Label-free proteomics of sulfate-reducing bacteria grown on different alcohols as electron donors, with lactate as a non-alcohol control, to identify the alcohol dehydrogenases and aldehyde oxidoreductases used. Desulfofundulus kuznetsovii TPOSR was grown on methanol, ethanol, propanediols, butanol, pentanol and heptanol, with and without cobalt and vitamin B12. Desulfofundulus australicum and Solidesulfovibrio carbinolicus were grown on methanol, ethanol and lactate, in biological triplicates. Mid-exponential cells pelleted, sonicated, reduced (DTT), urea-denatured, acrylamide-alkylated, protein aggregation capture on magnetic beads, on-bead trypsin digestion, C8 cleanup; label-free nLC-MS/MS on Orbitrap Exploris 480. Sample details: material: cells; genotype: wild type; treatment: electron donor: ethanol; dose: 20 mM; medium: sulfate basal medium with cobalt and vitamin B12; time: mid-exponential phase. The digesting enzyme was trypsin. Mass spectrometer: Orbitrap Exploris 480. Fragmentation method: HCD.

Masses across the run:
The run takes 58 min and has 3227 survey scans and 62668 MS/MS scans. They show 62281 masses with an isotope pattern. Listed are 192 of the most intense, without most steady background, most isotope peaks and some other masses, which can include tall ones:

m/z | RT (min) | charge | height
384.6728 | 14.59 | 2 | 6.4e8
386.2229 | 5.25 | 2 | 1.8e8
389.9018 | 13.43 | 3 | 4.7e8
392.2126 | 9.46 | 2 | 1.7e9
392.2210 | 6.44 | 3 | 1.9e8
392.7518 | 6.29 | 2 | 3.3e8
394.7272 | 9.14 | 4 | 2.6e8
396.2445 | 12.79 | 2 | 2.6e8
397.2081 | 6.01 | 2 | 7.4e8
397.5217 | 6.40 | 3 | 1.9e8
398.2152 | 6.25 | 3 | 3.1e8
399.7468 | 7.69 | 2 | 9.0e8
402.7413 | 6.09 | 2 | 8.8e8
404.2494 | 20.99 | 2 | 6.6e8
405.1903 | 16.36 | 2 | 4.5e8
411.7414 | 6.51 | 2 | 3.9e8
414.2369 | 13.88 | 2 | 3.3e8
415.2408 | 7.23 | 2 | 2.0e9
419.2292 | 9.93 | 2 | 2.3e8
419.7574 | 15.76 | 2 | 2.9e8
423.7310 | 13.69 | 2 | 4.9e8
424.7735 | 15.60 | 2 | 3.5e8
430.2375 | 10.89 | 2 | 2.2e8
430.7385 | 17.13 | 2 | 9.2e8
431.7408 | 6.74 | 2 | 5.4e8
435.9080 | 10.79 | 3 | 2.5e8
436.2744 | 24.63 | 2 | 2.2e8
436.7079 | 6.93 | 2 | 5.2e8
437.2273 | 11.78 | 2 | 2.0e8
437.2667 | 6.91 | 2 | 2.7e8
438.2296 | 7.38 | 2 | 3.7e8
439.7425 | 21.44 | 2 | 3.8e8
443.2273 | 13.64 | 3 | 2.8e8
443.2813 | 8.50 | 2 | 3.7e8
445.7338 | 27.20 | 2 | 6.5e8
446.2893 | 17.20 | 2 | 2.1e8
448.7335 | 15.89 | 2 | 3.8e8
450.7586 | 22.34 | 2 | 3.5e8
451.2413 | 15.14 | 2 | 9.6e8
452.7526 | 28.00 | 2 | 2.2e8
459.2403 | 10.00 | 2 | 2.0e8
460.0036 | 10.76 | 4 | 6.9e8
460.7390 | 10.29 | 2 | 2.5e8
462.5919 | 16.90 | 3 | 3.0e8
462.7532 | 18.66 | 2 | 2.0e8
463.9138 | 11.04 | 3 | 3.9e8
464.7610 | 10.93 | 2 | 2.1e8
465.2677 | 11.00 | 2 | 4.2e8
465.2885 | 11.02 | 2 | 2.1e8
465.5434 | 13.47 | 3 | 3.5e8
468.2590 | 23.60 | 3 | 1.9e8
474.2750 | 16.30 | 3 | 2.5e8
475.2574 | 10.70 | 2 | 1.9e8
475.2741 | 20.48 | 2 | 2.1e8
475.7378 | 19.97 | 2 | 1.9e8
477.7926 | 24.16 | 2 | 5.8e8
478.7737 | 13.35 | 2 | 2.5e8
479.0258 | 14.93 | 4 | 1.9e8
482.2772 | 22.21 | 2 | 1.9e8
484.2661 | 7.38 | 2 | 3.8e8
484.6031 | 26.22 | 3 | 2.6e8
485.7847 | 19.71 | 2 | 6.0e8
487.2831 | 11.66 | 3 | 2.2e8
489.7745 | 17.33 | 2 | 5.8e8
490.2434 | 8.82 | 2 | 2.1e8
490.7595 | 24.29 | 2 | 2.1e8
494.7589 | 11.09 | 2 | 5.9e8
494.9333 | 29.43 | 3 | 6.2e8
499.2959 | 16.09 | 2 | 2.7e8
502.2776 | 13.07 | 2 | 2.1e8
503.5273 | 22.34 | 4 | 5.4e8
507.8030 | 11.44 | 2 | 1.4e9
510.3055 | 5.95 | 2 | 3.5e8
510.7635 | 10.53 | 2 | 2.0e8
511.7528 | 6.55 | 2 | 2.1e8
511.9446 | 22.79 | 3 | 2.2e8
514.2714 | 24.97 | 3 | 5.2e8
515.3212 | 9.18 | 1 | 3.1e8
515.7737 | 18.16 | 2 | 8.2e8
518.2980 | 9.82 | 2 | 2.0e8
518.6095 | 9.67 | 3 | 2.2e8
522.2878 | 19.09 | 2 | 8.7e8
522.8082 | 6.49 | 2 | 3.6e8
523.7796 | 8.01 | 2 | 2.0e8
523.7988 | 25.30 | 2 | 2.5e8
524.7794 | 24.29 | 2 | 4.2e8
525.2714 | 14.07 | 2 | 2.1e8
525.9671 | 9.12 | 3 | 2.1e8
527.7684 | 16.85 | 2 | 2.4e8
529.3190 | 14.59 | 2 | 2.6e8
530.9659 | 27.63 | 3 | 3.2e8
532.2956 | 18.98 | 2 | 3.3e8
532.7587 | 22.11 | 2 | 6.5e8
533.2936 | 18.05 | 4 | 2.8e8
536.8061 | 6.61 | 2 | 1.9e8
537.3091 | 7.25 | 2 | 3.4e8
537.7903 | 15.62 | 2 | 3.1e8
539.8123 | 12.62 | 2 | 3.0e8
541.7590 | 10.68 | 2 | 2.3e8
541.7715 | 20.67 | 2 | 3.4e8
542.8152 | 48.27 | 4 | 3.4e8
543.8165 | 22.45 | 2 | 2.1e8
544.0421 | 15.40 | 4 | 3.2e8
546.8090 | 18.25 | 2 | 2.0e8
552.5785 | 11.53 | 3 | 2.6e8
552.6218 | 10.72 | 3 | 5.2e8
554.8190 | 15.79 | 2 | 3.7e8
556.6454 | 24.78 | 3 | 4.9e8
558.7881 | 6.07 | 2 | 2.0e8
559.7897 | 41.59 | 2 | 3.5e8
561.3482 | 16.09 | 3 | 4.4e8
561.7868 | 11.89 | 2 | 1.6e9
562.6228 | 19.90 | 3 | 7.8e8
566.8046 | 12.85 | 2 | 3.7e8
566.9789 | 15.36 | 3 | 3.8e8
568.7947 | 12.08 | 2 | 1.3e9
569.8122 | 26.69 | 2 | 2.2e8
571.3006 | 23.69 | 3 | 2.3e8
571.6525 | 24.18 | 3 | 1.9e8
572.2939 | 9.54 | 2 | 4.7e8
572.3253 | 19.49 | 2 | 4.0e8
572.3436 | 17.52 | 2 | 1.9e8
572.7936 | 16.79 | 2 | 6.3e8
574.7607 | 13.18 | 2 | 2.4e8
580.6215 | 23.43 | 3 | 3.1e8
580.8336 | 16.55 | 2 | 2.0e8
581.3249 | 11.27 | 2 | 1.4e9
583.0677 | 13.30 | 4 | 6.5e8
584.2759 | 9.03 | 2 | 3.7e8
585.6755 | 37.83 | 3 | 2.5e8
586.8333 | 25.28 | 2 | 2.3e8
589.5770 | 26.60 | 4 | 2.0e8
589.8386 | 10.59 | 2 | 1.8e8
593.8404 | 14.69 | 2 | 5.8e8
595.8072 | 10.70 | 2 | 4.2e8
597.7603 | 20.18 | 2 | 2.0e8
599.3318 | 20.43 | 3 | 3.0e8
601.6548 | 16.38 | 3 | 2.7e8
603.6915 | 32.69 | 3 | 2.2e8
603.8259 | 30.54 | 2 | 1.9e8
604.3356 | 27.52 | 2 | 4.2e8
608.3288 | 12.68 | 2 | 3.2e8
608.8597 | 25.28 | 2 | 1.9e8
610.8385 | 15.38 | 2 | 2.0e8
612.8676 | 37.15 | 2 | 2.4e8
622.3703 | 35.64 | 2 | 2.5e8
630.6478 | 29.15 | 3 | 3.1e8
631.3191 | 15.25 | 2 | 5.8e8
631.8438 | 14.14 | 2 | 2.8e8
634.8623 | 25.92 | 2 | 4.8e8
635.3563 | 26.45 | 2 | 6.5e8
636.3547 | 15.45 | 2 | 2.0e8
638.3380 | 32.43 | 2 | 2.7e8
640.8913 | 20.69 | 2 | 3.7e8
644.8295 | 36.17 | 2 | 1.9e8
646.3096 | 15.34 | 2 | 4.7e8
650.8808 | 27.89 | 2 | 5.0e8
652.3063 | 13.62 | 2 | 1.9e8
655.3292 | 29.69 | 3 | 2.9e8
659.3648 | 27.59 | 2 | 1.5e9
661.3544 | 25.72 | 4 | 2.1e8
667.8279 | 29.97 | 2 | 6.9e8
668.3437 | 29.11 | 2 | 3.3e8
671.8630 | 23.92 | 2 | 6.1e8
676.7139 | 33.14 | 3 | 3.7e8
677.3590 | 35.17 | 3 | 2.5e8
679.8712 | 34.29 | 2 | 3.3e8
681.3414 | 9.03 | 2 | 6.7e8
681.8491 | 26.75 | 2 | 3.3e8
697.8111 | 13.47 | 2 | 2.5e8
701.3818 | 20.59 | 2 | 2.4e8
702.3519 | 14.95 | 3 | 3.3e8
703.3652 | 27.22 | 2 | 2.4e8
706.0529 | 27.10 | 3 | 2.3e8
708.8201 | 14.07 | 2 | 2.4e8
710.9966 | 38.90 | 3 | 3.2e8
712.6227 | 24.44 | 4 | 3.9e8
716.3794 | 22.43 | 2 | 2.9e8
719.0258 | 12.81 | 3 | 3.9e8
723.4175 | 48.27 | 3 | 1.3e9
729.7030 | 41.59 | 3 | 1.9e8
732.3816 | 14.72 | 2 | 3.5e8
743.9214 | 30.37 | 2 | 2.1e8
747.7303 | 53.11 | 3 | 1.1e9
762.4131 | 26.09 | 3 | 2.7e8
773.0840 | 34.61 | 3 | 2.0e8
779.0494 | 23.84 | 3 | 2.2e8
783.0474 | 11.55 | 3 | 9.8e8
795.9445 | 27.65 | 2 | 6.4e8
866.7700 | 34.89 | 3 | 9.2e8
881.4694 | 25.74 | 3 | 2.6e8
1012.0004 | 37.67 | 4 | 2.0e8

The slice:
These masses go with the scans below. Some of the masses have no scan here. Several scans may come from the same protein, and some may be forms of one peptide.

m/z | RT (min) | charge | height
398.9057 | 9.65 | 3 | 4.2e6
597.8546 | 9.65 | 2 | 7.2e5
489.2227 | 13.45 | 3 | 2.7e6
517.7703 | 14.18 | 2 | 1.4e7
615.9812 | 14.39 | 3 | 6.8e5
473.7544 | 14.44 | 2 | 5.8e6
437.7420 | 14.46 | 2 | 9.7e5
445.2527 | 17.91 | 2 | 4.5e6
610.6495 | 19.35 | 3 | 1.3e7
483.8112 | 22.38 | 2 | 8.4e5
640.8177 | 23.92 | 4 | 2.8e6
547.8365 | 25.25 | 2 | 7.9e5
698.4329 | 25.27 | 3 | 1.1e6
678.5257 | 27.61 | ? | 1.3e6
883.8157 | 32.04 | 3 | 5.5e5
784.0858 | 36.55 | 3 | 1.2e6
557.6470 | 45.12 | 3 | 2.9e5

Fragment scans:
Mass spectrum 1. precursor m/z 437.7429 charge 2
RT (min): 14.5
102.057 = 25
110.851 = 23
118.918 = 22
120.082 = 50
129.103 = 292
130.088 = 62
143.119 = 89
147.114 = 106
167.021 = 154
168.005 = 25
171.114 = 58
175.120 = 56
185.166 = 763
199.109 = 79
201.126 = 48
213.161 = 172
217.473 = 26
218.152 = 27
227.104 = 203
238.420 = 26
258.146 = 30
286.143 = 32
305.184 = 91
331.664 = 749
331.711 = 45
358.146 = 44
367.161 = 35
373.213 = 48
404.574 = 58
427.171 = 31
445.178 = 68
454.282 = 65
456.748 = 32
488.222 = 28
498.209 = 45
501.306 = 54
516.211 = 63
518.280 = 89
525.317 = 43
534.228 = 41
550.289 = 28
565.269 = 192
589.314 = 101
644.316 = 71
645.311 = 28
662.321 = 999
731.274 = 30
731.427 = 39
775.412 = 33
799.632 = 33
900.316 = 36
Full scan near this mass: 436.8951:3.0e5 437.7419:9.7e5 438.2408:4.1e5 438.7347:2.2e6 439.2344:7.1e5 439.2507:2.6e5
Proposed peptide: VLPEMSAK (good, 95%)
Matched peaks:
102.057,immonium E
129.103,y1-H2O
130.088,y1-NH3
147.114,y1
185.166,a2
199.109,internal PE-CO
201.126,y2-NH3
213.161,b2
218.152,y2
227.104,internal PE
305.184,y3
331.664,y6++
358.146,internal PEM
445.178,internal PEMS
565.269,y5
644.316,y6-H2O
662.321,y6
775.412,y7

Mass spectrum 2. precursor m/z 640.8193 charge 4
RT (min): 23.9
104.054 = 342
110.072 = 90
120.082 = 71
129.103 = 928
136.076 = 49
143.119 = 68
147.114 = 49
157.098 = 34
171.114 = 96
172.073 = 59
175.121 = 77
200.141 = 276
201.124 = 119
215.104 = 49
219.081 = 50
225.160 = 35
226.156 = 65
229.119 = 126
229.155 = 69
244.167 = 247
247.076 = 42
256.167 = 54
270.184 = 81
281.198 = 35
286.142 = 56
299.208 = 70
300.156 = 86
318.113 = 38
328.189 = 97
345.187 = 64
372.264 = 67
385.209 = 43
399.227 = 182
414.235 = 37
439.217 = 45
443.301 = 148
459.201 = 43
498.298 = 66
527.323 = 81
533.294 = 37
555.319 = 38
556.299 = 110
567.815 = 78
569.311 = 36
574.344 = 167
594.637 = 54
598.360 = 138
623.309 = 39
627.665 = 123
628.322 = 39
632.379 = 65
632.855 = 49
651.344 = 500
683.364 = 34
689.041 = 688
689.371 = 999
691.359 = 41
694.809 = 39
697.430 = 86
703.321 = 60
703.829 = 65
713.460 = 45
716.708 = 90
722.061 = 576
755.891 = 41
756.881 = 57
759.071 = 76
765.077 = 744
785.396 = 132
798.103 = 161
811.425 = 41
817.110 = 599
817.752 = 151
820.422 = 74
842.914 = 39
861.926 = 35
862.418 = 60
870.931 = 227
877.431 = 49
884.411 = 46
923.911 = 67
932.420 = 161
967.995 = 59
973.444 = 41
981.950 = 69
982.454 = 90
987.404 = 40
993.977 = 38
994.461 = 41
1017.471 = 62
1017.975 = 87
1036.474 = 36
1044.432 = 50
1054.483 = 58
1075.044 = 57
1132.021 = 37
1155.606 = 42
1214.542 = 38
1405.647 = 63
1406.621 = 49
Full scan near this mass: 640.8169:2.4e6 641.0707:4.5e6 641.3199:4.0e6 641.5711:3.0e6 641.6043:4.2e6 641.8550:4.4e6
Proposed peptide: AKVDLAVSFSHPMEGNGMDMAKPK (firm, 99%)
Matched peaks:
104.054,immonium M
110.072,immonium H
120.082,immonium F
129.103,y1-H2O
147.114,y1
200.141,b2
226.156,y2-H2O
244.167,y2
281.198,b3-H2O
299.208,b3
300.156,internal DLA
318.113,internal MEG
328.189,internal VDL
345.187,y6++
372.264,y3
399.227,internal VDLA
414.235,b4
439.217,y8++
443.301,y4
459.201,internal SFSH
527.323,b5
569.311,b11-H2O++
574.344,y5
598.360,b6
683.364,b13-H2O++
689.371,y6
694.809,y13-NH3++
697.430,b7
703.321,y13++
756.881,b14++
785.396,b15++
820.422,y7
861.926,b17-H2O++
862.418,b17-NH3++
870.931,b17++
877.431,y8
923.911,y17-NH3++
932.420,y17++
973.444,y18-NH3++
981.950,y18++
982.454,y18++ isotope
993.977,b19++
1017.471,y19++
1017.975,y19++ isotope
1155.606,b11
1405.647,y13

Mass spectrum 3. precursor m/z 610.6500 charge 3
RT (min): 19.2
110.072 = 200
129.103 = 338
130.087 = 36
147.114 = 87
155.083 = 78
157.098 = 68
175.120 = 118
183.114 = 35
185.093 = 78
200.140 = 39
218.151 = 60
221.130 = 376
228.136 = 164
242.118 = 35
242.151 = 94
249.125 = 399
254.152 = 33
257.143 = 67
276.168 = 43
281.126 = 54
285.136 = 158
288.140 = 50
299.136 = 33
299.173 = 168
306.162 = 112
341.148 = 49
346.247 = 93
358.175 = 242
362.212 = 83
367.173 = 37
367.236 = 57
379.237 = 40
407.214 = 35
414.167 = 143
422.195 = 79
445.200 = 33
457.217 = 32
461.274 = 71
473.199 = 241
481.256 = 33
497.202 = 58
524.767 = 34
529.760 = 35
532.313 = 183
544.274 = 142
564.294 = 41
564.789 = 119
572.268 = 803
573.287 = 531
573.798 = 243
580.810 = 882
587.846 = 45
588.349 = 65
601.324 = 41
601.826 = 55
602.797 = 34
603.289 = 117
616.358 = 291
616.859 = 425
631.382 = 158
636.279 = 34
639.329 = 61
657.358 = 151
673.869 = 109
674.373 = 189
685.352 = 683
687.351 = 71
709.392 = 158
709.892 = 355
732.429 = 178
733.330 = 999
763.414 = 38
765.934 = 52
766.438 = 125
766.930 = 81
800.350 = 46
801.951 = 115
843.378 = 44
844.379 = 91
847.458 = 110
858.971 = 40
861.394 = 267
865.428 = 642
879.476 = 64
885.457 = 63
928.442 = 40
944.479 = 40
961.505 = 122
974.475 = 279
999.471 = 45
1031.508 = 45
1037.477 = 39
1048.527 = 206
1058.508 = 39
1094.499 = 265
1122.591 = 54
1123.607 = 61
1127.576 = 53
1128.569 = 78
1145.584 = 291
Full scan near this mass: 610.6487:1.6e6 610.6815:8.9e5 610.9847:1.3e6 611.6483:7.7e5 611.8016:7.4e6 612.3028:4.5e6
Proposed peptide: HFGMVIPSNDTVADKAK (firm, 99%)
Matched peaks:
110.072,immonium H
129.103,y1-H2O
130.087,y1-NH3
147.114,y1
200.140,y2-H2O
218.151,y2
257.143,a2
281.126,internal PSN-H2O
285.136,b2
288.140,internal GMV
299.136,internal PSN
346.247,y3
414.167,internal PSND
461.274,y4
473.199,b4
481.256,y9++
524.767,y10++
532.313,y5
544.274,a5
564.294,y11-H2O++
564.789,y11-NH3++
572.268,b5
631.382,y6
657.358,a6
685.352,b6
732.429,y7
847.458,y8
944.479,y9-NH3
961.505,y9
1031.508,y10-NH3
1048.527,y10
1127.576,y11-H2O
1128.569,y11-NH3
1145.584,y11

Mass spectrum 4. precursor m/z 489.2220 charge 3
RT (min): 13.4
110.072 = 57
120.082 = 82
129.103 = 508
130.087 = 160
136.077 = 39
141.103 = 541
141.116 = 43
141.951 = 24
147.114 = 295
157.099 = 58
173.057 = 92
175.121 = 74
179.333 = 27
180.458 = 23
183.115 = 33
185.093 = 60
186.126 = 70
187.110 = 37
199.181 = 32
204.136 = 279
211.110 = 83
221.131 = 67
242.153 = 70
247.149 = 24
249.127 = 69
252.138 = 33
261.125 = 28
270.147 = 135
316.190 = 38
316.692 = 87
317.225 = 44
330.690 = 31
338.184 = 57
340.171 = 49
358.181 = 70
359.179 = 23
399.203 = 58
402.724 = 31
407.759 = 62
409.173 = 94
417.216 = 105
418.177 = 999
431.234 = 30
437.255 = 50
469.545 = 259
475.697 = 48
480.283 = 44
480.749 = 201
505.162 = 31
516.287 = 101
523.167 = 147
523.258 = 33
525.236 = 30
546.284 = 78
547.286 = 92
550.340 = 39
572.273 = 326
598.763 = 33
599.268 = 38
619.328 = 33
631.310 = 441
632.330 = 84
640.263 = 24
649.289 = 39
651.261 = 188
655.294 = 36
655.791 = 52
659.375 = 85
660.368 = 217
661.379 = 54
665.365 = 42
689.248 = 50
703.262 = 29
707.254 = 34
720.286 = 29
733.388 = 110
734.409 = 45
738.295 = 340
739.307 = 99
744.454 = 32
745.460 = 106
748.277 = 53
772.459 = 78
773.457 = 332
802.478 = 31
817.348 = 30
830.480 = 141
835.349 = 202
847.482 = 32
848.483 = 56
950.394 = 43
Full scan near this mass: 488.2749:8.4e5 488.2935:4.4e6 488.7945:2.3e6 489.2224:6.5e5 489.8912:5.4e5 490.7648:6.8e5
Proposed peptide: unknown

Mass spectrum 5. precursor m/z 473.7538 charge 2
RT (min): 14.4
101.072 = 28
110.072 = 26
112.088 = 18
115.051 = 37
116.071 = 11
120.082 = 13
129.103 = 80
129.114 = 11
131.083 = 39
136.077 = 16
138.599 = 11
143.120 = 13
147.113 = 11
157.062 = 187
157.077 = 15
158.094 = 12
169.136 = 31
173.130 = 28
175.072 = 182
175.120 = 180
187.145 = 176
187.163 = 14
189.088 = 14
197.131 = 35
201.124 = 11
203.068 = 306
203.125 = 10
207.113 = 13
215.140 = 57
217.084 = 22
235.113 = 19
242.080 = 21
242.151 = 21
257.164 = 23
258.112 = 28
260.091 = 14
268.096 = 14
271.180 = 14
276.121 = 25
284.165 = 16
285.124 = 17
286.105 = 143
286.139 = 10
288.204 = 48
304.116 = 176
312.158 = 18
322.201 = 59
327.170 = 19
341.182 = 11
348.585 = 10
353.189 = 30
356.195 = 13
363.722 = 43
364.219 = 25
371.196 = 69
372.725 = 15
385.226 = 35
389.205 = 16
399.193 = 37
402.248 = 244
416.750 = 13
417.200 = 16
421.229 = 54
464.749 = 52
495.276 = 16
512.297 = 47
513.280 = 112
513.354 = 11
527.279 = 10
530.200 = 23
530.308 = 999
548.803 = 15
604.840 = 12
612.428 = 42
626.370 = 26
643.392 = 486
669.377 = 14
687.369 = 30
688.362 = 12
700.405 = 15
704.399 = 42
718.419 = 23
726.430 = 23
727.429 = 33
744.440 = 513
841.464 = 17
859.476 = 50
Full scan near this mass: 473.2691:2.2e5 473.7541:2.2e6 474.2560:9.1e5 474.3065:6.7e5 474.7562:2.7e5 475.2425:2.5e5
Proposed peptide: SDTLQNLR (firm, 99%)
Matched peaks:
101.072,immonium Q
112.088,immonium R-NH3
129.114,immonium R
158.094,y1-NH3
175.072,a2
175.120,y1
187.145,internal TL-CO
189.088,internal DT-CO
197.131,internal TL-H2O
203.068,b2
215.140,internal TL
217.084,internal DT
242.151,internal LQ
271.180,y2-NH3
276.121,a3
286.105,b3-H2O
288.204,y2
304.116,b3
322.201,y5++
356.195,internal LQN
363.722,y6-H2O++
372.725,y6++
385.226,y3-NH3
389.205,a4
399.193,b4-H2O
402.248,y3
417.200,b4
421.229,y7-H2O++
464.749,p-H2O++
512.297,y4-H2O
513.280,y4-NH3
530.308,y4
626.370,y5-NH3
643.392,y5
726.430,y6-H2O
744.440,y6
841.464,y7-H2O
859.476,y7

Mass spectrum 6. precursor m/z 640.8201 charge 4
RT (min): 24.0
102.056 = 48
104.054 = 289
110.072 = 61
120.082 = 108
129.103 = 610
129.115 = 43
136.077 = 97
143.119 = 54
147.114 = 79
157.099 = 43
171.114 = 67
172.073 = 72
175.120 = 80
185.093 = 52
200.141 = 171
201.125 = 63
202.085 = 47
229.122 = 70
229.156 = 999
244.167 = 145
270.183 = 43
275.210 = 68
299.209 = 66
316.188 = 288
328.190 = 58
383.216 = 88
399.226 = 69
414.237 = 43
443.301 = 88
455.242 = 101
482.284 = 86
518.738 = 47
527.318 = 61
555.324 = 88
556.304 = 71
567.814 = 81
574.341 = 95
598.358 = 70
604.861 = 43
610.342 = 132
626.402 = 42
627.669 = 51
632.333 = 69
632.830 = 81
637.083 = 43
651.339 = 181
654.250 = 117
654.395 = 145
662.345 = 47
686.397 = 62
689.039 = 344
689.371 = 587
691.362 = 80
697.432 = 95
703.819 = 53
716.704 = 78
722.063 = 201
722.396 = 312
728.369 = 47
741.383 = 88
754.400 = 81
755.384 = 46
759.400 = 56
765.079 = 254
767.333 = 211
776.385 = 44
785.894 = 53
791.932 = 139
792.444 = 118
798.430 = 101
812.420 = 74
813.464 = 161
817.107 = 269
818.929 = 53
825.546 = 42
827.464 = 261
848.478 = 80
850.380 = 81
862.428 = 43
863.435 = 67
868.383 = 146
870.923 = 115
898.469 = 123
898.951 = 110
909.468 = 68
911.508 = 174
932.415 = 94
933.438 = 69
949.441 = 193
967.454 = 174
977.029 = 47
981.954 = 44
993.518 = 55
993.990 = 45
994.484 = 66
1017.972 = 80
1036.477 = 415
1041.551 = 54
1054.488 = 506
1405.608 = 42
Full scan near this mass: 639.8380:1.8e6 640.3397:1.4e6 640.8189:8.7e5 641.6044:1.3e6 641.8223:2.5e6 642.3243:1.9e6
Same precursor as scan 2 and at about the same time. The peaks in common include scan 2's b17++, y1, y2, y4, y5, y6, y17++ and y18++.
Proposed peptide: AKVDLAVSFSHPMEGNGMDMAKPK (firm, 99%)
Matched peaks:
102.056,immonium E
104.054,immonium M
110.072,immonium H
120.082,immonium F
129.103,y1-H2O
147.114,y1
200.141,b2
244.167,y2
299.209,b3
414.237,b4
443.301,y4
527.318,b5
574.341,y5
598.358,b6
689.371,y6
697.432,b7
776.385,b15-H2O++
870.923,b17++
932.415,y17++
981.954,y18++

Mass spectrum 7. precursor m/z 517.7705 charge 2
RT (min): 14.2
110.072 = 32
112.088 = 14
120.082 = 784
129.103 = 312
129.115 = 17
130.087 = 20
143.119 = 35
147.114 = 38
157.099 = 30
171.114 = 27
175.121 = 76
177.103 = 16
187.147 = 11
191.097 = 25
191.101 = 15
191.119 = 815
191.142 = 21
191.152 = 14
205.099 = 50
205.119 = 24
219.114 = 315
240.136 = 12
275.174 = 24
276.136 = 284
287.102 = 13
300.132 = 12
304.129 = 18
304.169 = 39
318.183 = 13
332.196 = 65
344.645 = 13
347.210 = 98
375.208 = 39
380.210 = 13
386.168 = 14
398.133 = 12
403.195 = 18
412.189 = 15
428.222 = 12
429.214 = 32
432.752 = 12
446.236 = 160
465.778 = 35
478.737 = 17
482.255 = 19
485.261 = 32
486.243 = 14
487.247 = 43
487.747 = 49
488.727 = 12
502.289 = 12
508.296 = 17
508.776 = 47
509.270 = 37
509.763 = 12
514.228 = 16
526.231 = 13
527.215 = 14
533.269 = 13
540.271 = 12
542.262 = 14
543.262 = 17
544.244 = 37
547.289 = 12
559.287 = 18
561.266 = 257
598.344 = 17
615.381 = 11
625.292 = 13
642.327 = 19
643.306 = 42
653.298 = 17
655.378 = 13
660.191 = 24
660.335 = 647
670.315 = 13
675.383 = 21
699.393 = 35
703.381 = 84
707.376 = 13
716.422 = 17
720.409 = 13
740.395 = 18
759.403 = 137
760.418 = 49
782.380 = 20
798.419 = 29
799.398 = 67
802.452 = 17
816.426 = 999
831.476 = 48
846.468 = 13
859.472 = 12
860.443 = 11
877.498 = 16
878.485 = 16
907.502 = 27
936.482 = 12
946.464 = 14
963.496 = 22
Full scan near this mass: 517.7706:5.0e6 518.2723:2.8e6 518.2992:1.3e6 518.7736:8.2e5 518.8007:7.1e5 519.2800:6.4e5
Proposed peptide: AFGVVDNGQK (firm, 99%)
Matched peaks:
120.082,immonium F
129.103,y1-H2O
130.087,y1-NH3
147.114,y1
157.099,internal GV
177.103,internal FG-CO
191.119,a2
205.099,internal FG
219.114,b2
275.174,y2
276.136,b3
287.102,internal DNG
300.132,internal NGQ
304.169,internal FGV
332.196,y3
347.210,a4
375.208,b4
380.210,y7++
386.168,internal VDNG
429.214,y4-NH3
446.236,y4
482.255,y9++
543.262,y5-H2O
544.244,y5-NH3
561.266,y5
642.327,y6-H2O
643.306,y6-NH3
660.335,y6
759.403,y7
798.419,y8-H2O
799.398,y8-NH3
816.426,y8
946.464,y9-NH3
963.496,y9

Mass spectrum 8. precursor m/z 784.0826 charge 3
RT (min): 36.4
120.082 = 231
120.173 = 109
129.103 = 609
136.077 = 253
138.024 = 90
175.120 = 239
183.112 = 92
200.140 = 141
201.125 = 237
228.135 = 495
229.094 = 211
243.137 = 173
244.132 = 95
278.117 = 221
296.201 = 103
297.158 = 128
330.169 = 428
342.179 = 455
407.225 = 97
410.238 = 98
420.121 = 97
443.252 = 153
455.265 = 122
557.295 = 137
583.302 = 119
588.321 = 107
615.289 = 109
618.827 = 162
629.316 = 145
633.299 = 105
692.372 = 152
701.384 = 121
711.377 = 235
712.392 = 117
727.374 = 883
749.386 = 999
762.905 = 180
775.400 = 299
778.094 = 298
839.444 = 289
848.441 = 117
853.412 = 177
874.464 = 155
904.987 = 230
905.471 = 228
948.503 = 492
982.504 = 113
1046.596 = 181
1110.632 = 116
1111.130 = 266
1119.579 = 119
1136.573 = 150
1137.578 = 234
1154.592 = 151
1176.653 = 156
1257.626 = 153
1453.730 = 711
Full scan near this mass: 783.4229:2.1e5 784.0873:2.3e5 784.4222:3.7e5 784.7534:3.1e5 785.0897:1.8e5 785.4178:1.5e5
Proposed peptide: INNLSLEIPVFEKTSDAFANK (good, 90%)
Matched peaks:
120.082,immonium F
129.103,y1-H2O
200.140,a2
228.135,b2
244.132,y2-NH3
330.169,internal SLE
342.179,b3
443.252,internal LSLE
455.265,b4
629.316,y11++
727.374,y13++
775.400,y14-NH3++
778.094,p-H2O+++
839.444,y15-H2O++
848.441,y15++
853.412,y8
904.987,y16++
948.503,y17++
1257.626,y11
1453.730,y13

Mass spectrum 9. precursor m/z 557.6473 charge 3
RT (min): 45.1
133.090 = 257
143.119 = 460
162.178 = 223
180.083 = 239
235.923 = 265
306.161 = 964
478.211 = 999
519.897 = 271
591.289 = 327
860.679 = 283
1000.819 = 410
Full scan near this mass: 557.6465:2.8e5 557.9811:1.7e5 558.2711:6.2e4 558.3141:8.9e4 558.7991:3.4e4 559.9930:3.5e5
Proposed peptide: AVLTPVTLGEVLGDMR (tentative, 60%)
Matched peaks:
143.119,a2
306.161,y2
478.211,y4
591.289,y5

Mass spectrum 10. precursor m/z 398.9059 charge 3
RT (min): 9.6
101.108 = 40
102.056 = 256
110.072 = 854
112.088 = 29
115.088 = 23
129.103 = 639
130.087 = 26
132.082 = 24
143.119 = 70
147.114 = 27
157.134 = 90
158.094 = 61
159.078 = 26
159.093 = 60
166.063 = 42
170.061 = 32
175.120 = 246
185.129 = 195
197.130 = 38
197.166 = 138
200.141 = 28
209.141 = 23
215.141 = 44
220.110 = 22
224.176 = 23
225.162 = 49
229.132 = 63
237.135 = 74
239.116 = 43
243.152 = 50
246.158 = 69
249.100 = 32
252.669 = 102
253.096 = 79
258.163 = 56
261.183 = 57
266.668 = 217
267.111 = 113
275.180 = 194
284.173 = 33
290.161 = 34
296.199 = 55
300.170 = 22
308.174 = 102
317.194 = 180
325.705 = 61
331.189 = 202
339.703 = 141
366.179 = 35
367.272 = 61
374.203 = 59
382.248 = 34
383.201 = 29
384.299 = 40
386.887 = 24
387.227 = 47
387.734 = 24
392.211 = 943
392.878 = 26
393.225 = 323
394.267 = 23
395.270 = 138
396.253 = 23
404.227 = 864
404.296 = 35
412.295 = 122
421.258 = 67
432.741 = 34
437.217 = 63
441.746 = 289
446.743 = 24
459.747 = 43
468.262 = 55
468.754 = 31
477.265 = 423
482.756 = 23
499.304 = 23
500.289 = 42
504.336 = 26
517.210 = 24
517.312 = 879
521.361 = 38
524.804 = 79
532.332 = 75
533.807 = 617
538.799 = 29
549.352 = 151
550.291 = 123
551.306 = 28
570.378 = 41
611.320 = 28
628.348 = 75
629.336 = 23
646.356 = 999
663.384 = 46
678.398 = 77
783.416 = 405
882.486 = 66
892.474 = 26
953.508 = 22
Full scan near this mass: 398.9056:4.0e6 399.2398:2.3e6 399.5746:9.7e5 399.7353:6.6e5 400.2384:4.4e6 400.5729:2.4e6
Proposed peptide: KLAVHELSAAR (firm, 99%)
Matched peaks:
101.108,a1
102.056,immonium E
110.072,immonium H
112.088,immonium R-NH3
157.134,internal LA-CO
158.094,y1-NH3
159.078,internal SA
175.120,y1
185.129,internal LA
209.141,internal VH-CO
224.176,b2-H2O
225.162,b2-NH3
229.132,y2-NH3
237.135,internal VH
239.116,internal HE-CO
246.158,y2
249.100,internal HE-H2O
266.668,b5-NH3++
267.111,internal HE
275.180,b5++
296.199,b3-NH3
300.170,y3-NH3
308.174,internal AVH
317.194,y3
331.189,b6-NH3++
339.703,b6++
366.179,internal VHE
384.299,a4
387.734,b7-NH3++
392.211,y7++
395.270,b4-NH3
404.227,y4
412.295,b4
421.258,internal LAVH
432.741,y8-H2O++
437.217,internal AVHE
441.746,y8++
468.262,y9-H2O++
468.754,y9-NH3++
477.265,y9++
499.304,y5-H2O
500.289,y5-NH3
517.312,y5
521.361,a5
524.804,y10-H2O++
532.332,b5-NH3
533.807,y10++
549.352,b5
628.348,y6-H2O
646.356,y6
678.398,b6
783.416,y7
882.486,y8

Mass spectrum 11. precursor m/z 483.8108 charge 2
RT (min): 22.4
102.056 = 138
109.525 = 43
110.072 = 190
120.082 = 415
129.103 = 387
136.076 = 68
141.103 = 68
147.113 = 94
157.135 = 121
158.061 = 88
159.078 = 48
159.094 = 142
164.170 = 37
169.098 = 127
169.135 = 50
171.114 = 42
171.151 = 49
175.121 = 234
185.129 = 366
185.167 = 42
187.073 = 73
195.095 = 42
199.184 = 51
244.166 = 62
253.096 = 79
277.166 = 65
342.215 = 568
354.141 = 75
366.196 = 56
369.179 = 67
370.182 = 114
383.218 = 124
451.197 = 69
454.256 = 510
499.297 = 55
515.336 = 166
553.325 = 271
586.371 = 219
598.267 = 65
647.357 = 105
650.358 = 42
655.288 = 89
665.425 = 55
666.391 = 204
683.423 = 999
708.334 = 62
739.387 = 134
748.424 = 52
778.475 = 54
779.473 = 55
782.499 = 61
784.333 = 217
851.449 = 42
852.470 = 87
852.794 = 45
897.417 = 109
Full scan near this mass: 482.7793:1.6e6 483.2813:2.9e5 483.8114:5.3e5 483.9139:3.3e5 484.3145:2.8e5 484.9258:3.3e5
Proposed peptide: LAVPAGAVIR (good, 90%)
Matched peaks:
157.135,a2
175.121,y1
185.129,b2
342.215,y7++
515.336,y5
586.371,y6
666.391,y7-NH3
683.423,y7
782.499,y8
Probably co-isolated: HDTPFGELVAAHR/3 at m/z 483.92, with b2 253.096, b3 354.141, y3 383.218, b4 451.197, y4 454.256, y5 553.325, b5 598.267, b6 655.288, b7 784.333, y8 852.470, b8 897.417

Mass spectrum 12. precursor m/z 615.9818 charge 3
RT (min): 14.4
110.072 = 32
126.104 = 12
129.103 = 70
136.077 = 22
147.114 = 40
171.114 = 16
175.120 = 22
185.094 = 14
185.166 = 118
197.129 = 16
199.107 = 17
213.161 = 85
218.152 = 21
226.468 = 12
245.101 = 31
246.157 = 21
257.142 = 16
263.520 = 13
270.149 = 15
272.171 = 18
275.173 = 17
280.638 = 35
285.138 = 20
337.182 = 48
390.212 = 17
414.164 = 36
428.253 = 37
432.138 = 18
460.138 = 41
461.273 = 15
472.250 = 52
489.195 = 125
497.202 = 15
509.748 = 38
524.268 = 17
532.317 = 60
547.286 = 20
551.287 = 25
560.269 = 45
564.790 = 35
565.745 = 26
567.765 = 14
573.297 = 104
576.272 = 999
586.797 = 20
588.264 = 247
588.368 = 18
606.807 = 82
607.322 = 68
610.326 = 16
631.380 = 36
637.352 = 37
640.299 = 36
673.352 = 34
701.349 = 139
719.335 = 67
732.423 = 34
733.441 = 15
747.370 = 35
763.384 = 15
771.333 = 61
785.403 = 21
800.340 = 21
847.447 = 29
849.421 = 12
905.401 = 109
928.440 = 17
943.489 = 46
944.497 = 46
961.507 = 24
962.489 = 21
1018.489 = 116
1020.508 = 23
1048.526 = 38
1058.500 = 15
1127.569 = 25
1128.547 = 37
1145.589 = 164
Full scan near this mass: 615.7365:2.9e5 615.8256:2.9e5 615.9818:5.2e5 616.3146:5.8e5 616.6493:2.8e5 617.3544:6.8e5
Against scan 3, the neutral mass is about 16.00 Da heavier. Shared peaks include that scan's y4, y5, y6, y7, y8, y9, y10 and y11. Moved by the same mass: that scan's b4 to 489.195, b5 to 588.264, b6 to 701.349.
Proposed peptide: HFGM(ox)VIPSNDTVADKAK (firm, 98%)
Matched peaks:
110.072,immonium H
129.103,y1-H2O
147.114,y1
218.152,y2
245.101,b4++
257.142,a2
285.138,b2
414.164,internal PSND
461.273,y4
472.250,y9-H2O++
489.195,b4
524.268,b5-CH4SO
532.317,y5
560.269,a5
564.790,y11-NH3++
573.297,y11++
588.264,b5
631.380,y6
637.352,b6-CH4SO
673.352,a6
701.349,b6
732.423,y7
847.447,y8
943.489,y9-H2O
944.497,y9-H2O isotope
961.507,y9
1048.526,y10
1127.569,y11-H2O
1128.547,y11-NH3
1145.589,y11

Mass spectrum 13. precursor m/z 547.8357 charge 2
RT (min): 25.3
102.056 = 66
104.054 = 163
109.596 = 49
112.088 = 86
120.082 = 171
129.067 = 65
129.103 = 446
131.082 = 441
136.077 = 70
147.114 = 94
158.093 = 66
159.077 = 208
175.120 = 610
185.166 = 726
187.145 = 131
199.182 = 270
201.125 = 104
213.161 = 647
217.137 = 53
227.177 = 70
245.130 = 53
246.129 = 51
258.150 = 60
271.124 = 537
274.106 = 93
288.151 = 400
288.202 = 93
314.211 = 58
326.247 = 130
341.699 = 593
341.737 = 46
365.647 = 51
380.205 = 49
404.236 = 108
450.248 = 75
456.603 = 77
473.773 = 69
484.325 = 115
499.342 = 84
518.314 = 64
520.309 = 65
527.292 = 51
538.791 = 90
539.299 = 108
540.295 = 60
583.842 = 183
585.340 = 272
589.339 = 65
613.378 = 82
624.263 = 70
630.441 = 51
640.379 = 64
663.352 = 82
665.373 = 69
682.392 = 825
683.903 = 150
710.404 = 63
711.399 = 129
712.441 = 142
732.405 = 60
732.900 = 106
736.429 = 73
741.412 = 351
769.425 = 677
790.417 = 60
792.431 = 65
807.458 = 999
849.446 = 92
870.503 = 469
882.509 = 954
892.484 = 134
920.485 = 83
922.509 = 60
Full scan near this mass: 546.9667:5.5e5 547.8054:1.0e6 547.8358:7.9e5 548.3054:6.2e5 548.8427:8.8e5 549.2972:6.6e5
Proposed peptide: VILSPPAELR (firm, 99%)
Matched peaks:
102.056,immonium E
112.088,immonium R-NH3
158.093,y1-NH3
175.120,y1
185.166,a2
199.182,internal IL-CO
201.125,internal LS
213.161,b2
227.177,internal IL
288.202,y2
314.211,internal ILS
326.247,b3
341.699,y6++
585.340,y5
665.373,y6-NH3
682.392,y6
769.425,y7
807.458,b8
882.509,y8

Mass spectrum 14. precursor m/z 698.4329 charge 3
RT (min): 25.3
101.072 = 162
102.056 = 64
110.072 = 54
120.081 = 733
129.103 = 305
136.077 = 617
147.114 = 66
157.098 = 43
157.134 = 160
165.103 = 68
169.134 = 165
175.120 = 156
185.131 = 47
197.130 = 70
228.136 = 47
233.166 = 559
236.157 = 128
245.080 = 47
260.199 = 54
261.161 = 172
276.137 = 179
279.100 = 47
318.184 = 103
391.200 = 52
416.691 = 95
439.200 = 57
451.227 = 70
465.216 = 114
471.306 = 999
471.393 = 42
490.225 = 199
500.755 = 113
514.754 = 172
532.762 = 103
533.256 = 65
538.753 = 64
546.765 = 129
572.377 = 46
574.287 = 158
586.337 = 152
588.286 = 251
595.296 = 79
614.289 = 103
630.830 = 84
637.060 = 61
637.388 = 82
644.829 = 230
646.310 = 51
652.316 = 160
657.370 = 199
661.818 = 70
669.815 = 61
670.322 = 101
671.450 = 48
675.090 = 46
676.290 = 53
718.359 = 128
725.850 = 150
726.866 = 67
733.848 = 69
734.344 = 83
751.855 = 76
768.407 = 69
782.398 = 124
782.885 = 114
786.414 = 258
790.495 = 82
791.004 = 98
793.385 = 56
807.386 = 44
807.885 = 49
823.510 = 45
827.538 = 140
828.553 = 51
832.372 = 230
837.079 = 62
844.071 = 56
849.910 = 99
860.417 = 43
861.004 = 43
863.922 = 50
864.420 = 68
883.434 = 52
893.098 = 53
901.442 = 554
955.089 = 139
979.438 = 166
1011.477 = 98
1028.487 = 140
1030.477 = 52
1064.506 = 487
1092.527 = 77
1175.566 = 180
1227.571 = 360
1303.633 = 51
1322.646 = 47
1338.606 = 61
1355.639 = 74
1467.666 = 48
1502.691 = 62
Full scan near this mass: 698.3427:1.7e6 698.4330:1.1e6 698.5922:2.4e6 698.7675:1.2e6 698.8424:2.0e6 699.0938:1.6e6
Proposed peptide: ALGGSKPLVVTDKGVVAAGILK (good, 90%)
Matched peaks:
129.103,y1-H2O
147.114,y1
157.134,a2
185.131,b2
260.199,y2
572.377,y6
637.060,y20+++
671.450,y7
790.495,y16++
791.004,y16++ isotope
823.510,b9
827.538,y9
861.004,b19++
955.089,y20++
Probably co-isolated: IFGVQSHHADPVFQYYDEADPAKR/4 at m/z 698.34, with y1 175.120, b2 261.161, b3 318.184, y4 471.306, y5 586.337, y6 657.370, y7 786.414, y8 901.442, y9 1064.506, b10 1092.527, y10 1227.571, y11 1355.639

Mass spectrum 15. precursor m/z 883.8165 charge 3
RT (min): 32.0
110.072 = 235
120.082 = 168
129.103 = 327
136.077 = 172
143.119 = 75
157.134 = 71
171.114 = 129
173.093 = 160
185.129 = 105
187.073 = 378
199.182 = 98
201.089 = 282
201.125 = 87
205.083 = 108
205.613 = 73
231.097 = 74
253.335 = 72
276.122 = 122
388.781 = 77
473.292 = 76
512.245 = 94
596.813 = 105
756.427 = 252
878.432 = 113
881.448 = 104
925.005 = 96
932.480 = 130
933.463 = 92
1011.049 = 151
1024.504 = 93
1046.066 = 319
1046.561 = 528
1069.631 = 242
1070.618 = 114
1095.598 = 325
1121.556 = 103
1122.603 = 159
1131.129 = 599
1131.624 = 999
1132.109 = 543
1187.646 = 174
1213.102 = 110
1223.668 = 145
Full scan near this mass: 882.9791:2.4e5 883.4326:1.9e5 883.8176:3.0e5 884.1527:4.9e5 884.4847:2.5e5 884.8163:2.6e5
Proposed peptide: GLTAGEKVILSPPAELRDGDAVALAEG (good, 90%)
Matched peaks:
143.119,a2
171.114,b2
187.073,y2-H2O
205.083,y2
276.122,y3
756.427,b8
1046.066,b21++
1046.561,b21++ isotope
1069.631,b11
1095.598,b22++
1122.603,b23-NH3++
1131.129,b23++
1131.624,b23++ isotope
1187.646,b24++

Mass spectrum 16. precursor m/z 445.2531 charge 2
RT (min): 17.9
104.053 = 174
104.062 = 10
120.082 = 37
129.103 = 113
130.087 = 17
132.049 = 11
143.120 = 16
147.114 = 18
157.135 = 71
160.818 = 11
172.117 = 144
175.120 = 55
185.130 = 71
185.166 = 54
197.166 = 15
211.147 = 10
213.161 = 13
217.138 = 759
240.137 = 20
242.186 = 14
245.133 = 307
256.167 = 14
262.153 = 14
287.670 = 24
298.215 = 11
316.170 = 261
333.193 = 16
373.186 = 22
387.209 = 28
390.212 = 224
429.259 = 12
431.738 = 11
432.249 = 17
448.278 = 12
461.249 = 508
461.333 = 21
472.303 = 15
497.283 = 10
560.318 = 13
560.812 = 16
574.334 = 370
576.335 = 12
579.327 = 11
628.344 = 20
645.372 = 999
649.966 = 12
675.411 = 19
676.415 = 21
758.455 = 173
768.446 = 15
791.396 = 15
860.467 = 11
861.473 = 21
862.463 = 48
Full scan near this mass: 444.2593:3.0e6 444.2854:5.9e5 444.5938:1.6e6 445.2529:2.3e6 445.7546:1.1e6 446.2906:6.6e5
Proposed peptide: MLALAGASR (firm, 99%)
Matched peaks:
104.053,immonium M
157.135,internal LA-CO
175.120,y1
185.130,internal LA
217.138,a2
245.133,b2
256.167,internal ALA
262.153,y2
287.670,y6++
298.215,internal LAL
316.170,b3
333.193,y3
373.186,y4-NH3
390.212,y4
429.259,b4
461.249,y5
574.334,y6
645.372,y7
758.455,y8

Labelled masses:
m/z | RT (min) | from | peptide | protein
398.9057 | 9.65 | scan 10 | KLAVHELSAAR | Efflux RND transporter periplasmic adaptor subunit (A0A4P6HPX9)
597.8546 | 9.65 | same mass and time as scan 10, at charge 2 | KLAVHELSAAR | Efflux RND transporter periplasmic adaptor subunit (A0A4P6HPX9)
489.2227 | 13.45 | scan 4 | unassigned | -
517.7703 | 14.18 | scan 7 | AFGVVDNGQK | DUF4198 domain-containing protein (A0A4P6HQY7)
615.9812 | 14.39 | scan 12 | HFGM(ox)VIPSNDTVADKAK | DUF4198 domain-containing protein (A0A4P6HQY7)
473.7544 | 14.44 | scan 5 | SDTLQNLR | Efflux RND transporter periplasmic adaptor subunit (A0A4P6HPX9)
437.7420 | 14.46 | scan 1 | VLPEMSAK | Efflux RND transporter periplasmic adaptor subunit (A0A4P6HPX9)
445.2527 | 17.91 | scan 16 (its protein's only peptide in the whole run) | MLALAGASR | Cysteine biosynthesis protein CysZ (A0A4P6HLY2) (rests on one peptide)
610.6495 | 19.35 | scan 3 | HFGMVIPSNDTVADKAK | DUF4198 domain-containing protein (A0A4P6HQY7)
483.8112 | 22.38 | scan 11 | LAVPAGAVIR | Efflux RND transporter periplasmic adaptor subunit (A0A4P6HPX9)
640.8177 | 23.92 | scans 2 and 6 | AKVDLAVSFSHPMEGNGMDMAKPK | DUF4198 domain-containing protein (A0A4P6HQY7)
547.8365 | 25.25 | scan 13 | VILSPPAELR | Efflux RND transporter periplasmic adaptor subunit (A0A4P6HPX9)
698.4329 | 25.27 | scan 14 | ALGGSKPLVVTDKGVVAAGILK | L-threonine dehydrogenase (A0A4P6HJ25)
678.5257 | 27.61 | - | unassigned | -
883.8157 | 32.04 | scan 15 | GLTAGEKVILSPPAELRDGDAVALAEG | Efflux RND transporter periplasmic adaptor subunit (A0A4P6HPX9)
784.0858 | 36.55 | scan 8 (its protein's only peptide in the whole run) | INNLSLEIPVFEKTSDAFANK | ABC transporter domain-containing protein (A0A4P6HS91) (rests on one peptide)
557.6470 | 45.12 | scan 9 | AVLTPVTLGEVLGDMR (uncertain) | Efflux RND transporter periplasmic adaptor subunit (A0A4P6HPX9), if the peptide is right

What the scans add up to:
- Scans 1, 5, 10, 11, 13 and 15: 6 peptides of Efflux RND transporter periplasmic adaptor subunit (C3Y92_13435, A0A4P6HPX9, Solidesulfovibrio carbinolicus). These scans cover residues 2-9, 119-129, 307-314, 331-340 and 375-401 of its 401 residues. Scan 9 may belong here too.
- Scans 2, 3, 6, 7 and 12: 3 peptides of DUF4198 domain-containing protein (C3Y92_10715, A0A4P6HQY7, Solidesulfovibrio carbinolicus). These scans cover residues 27-77 of its 263 residues.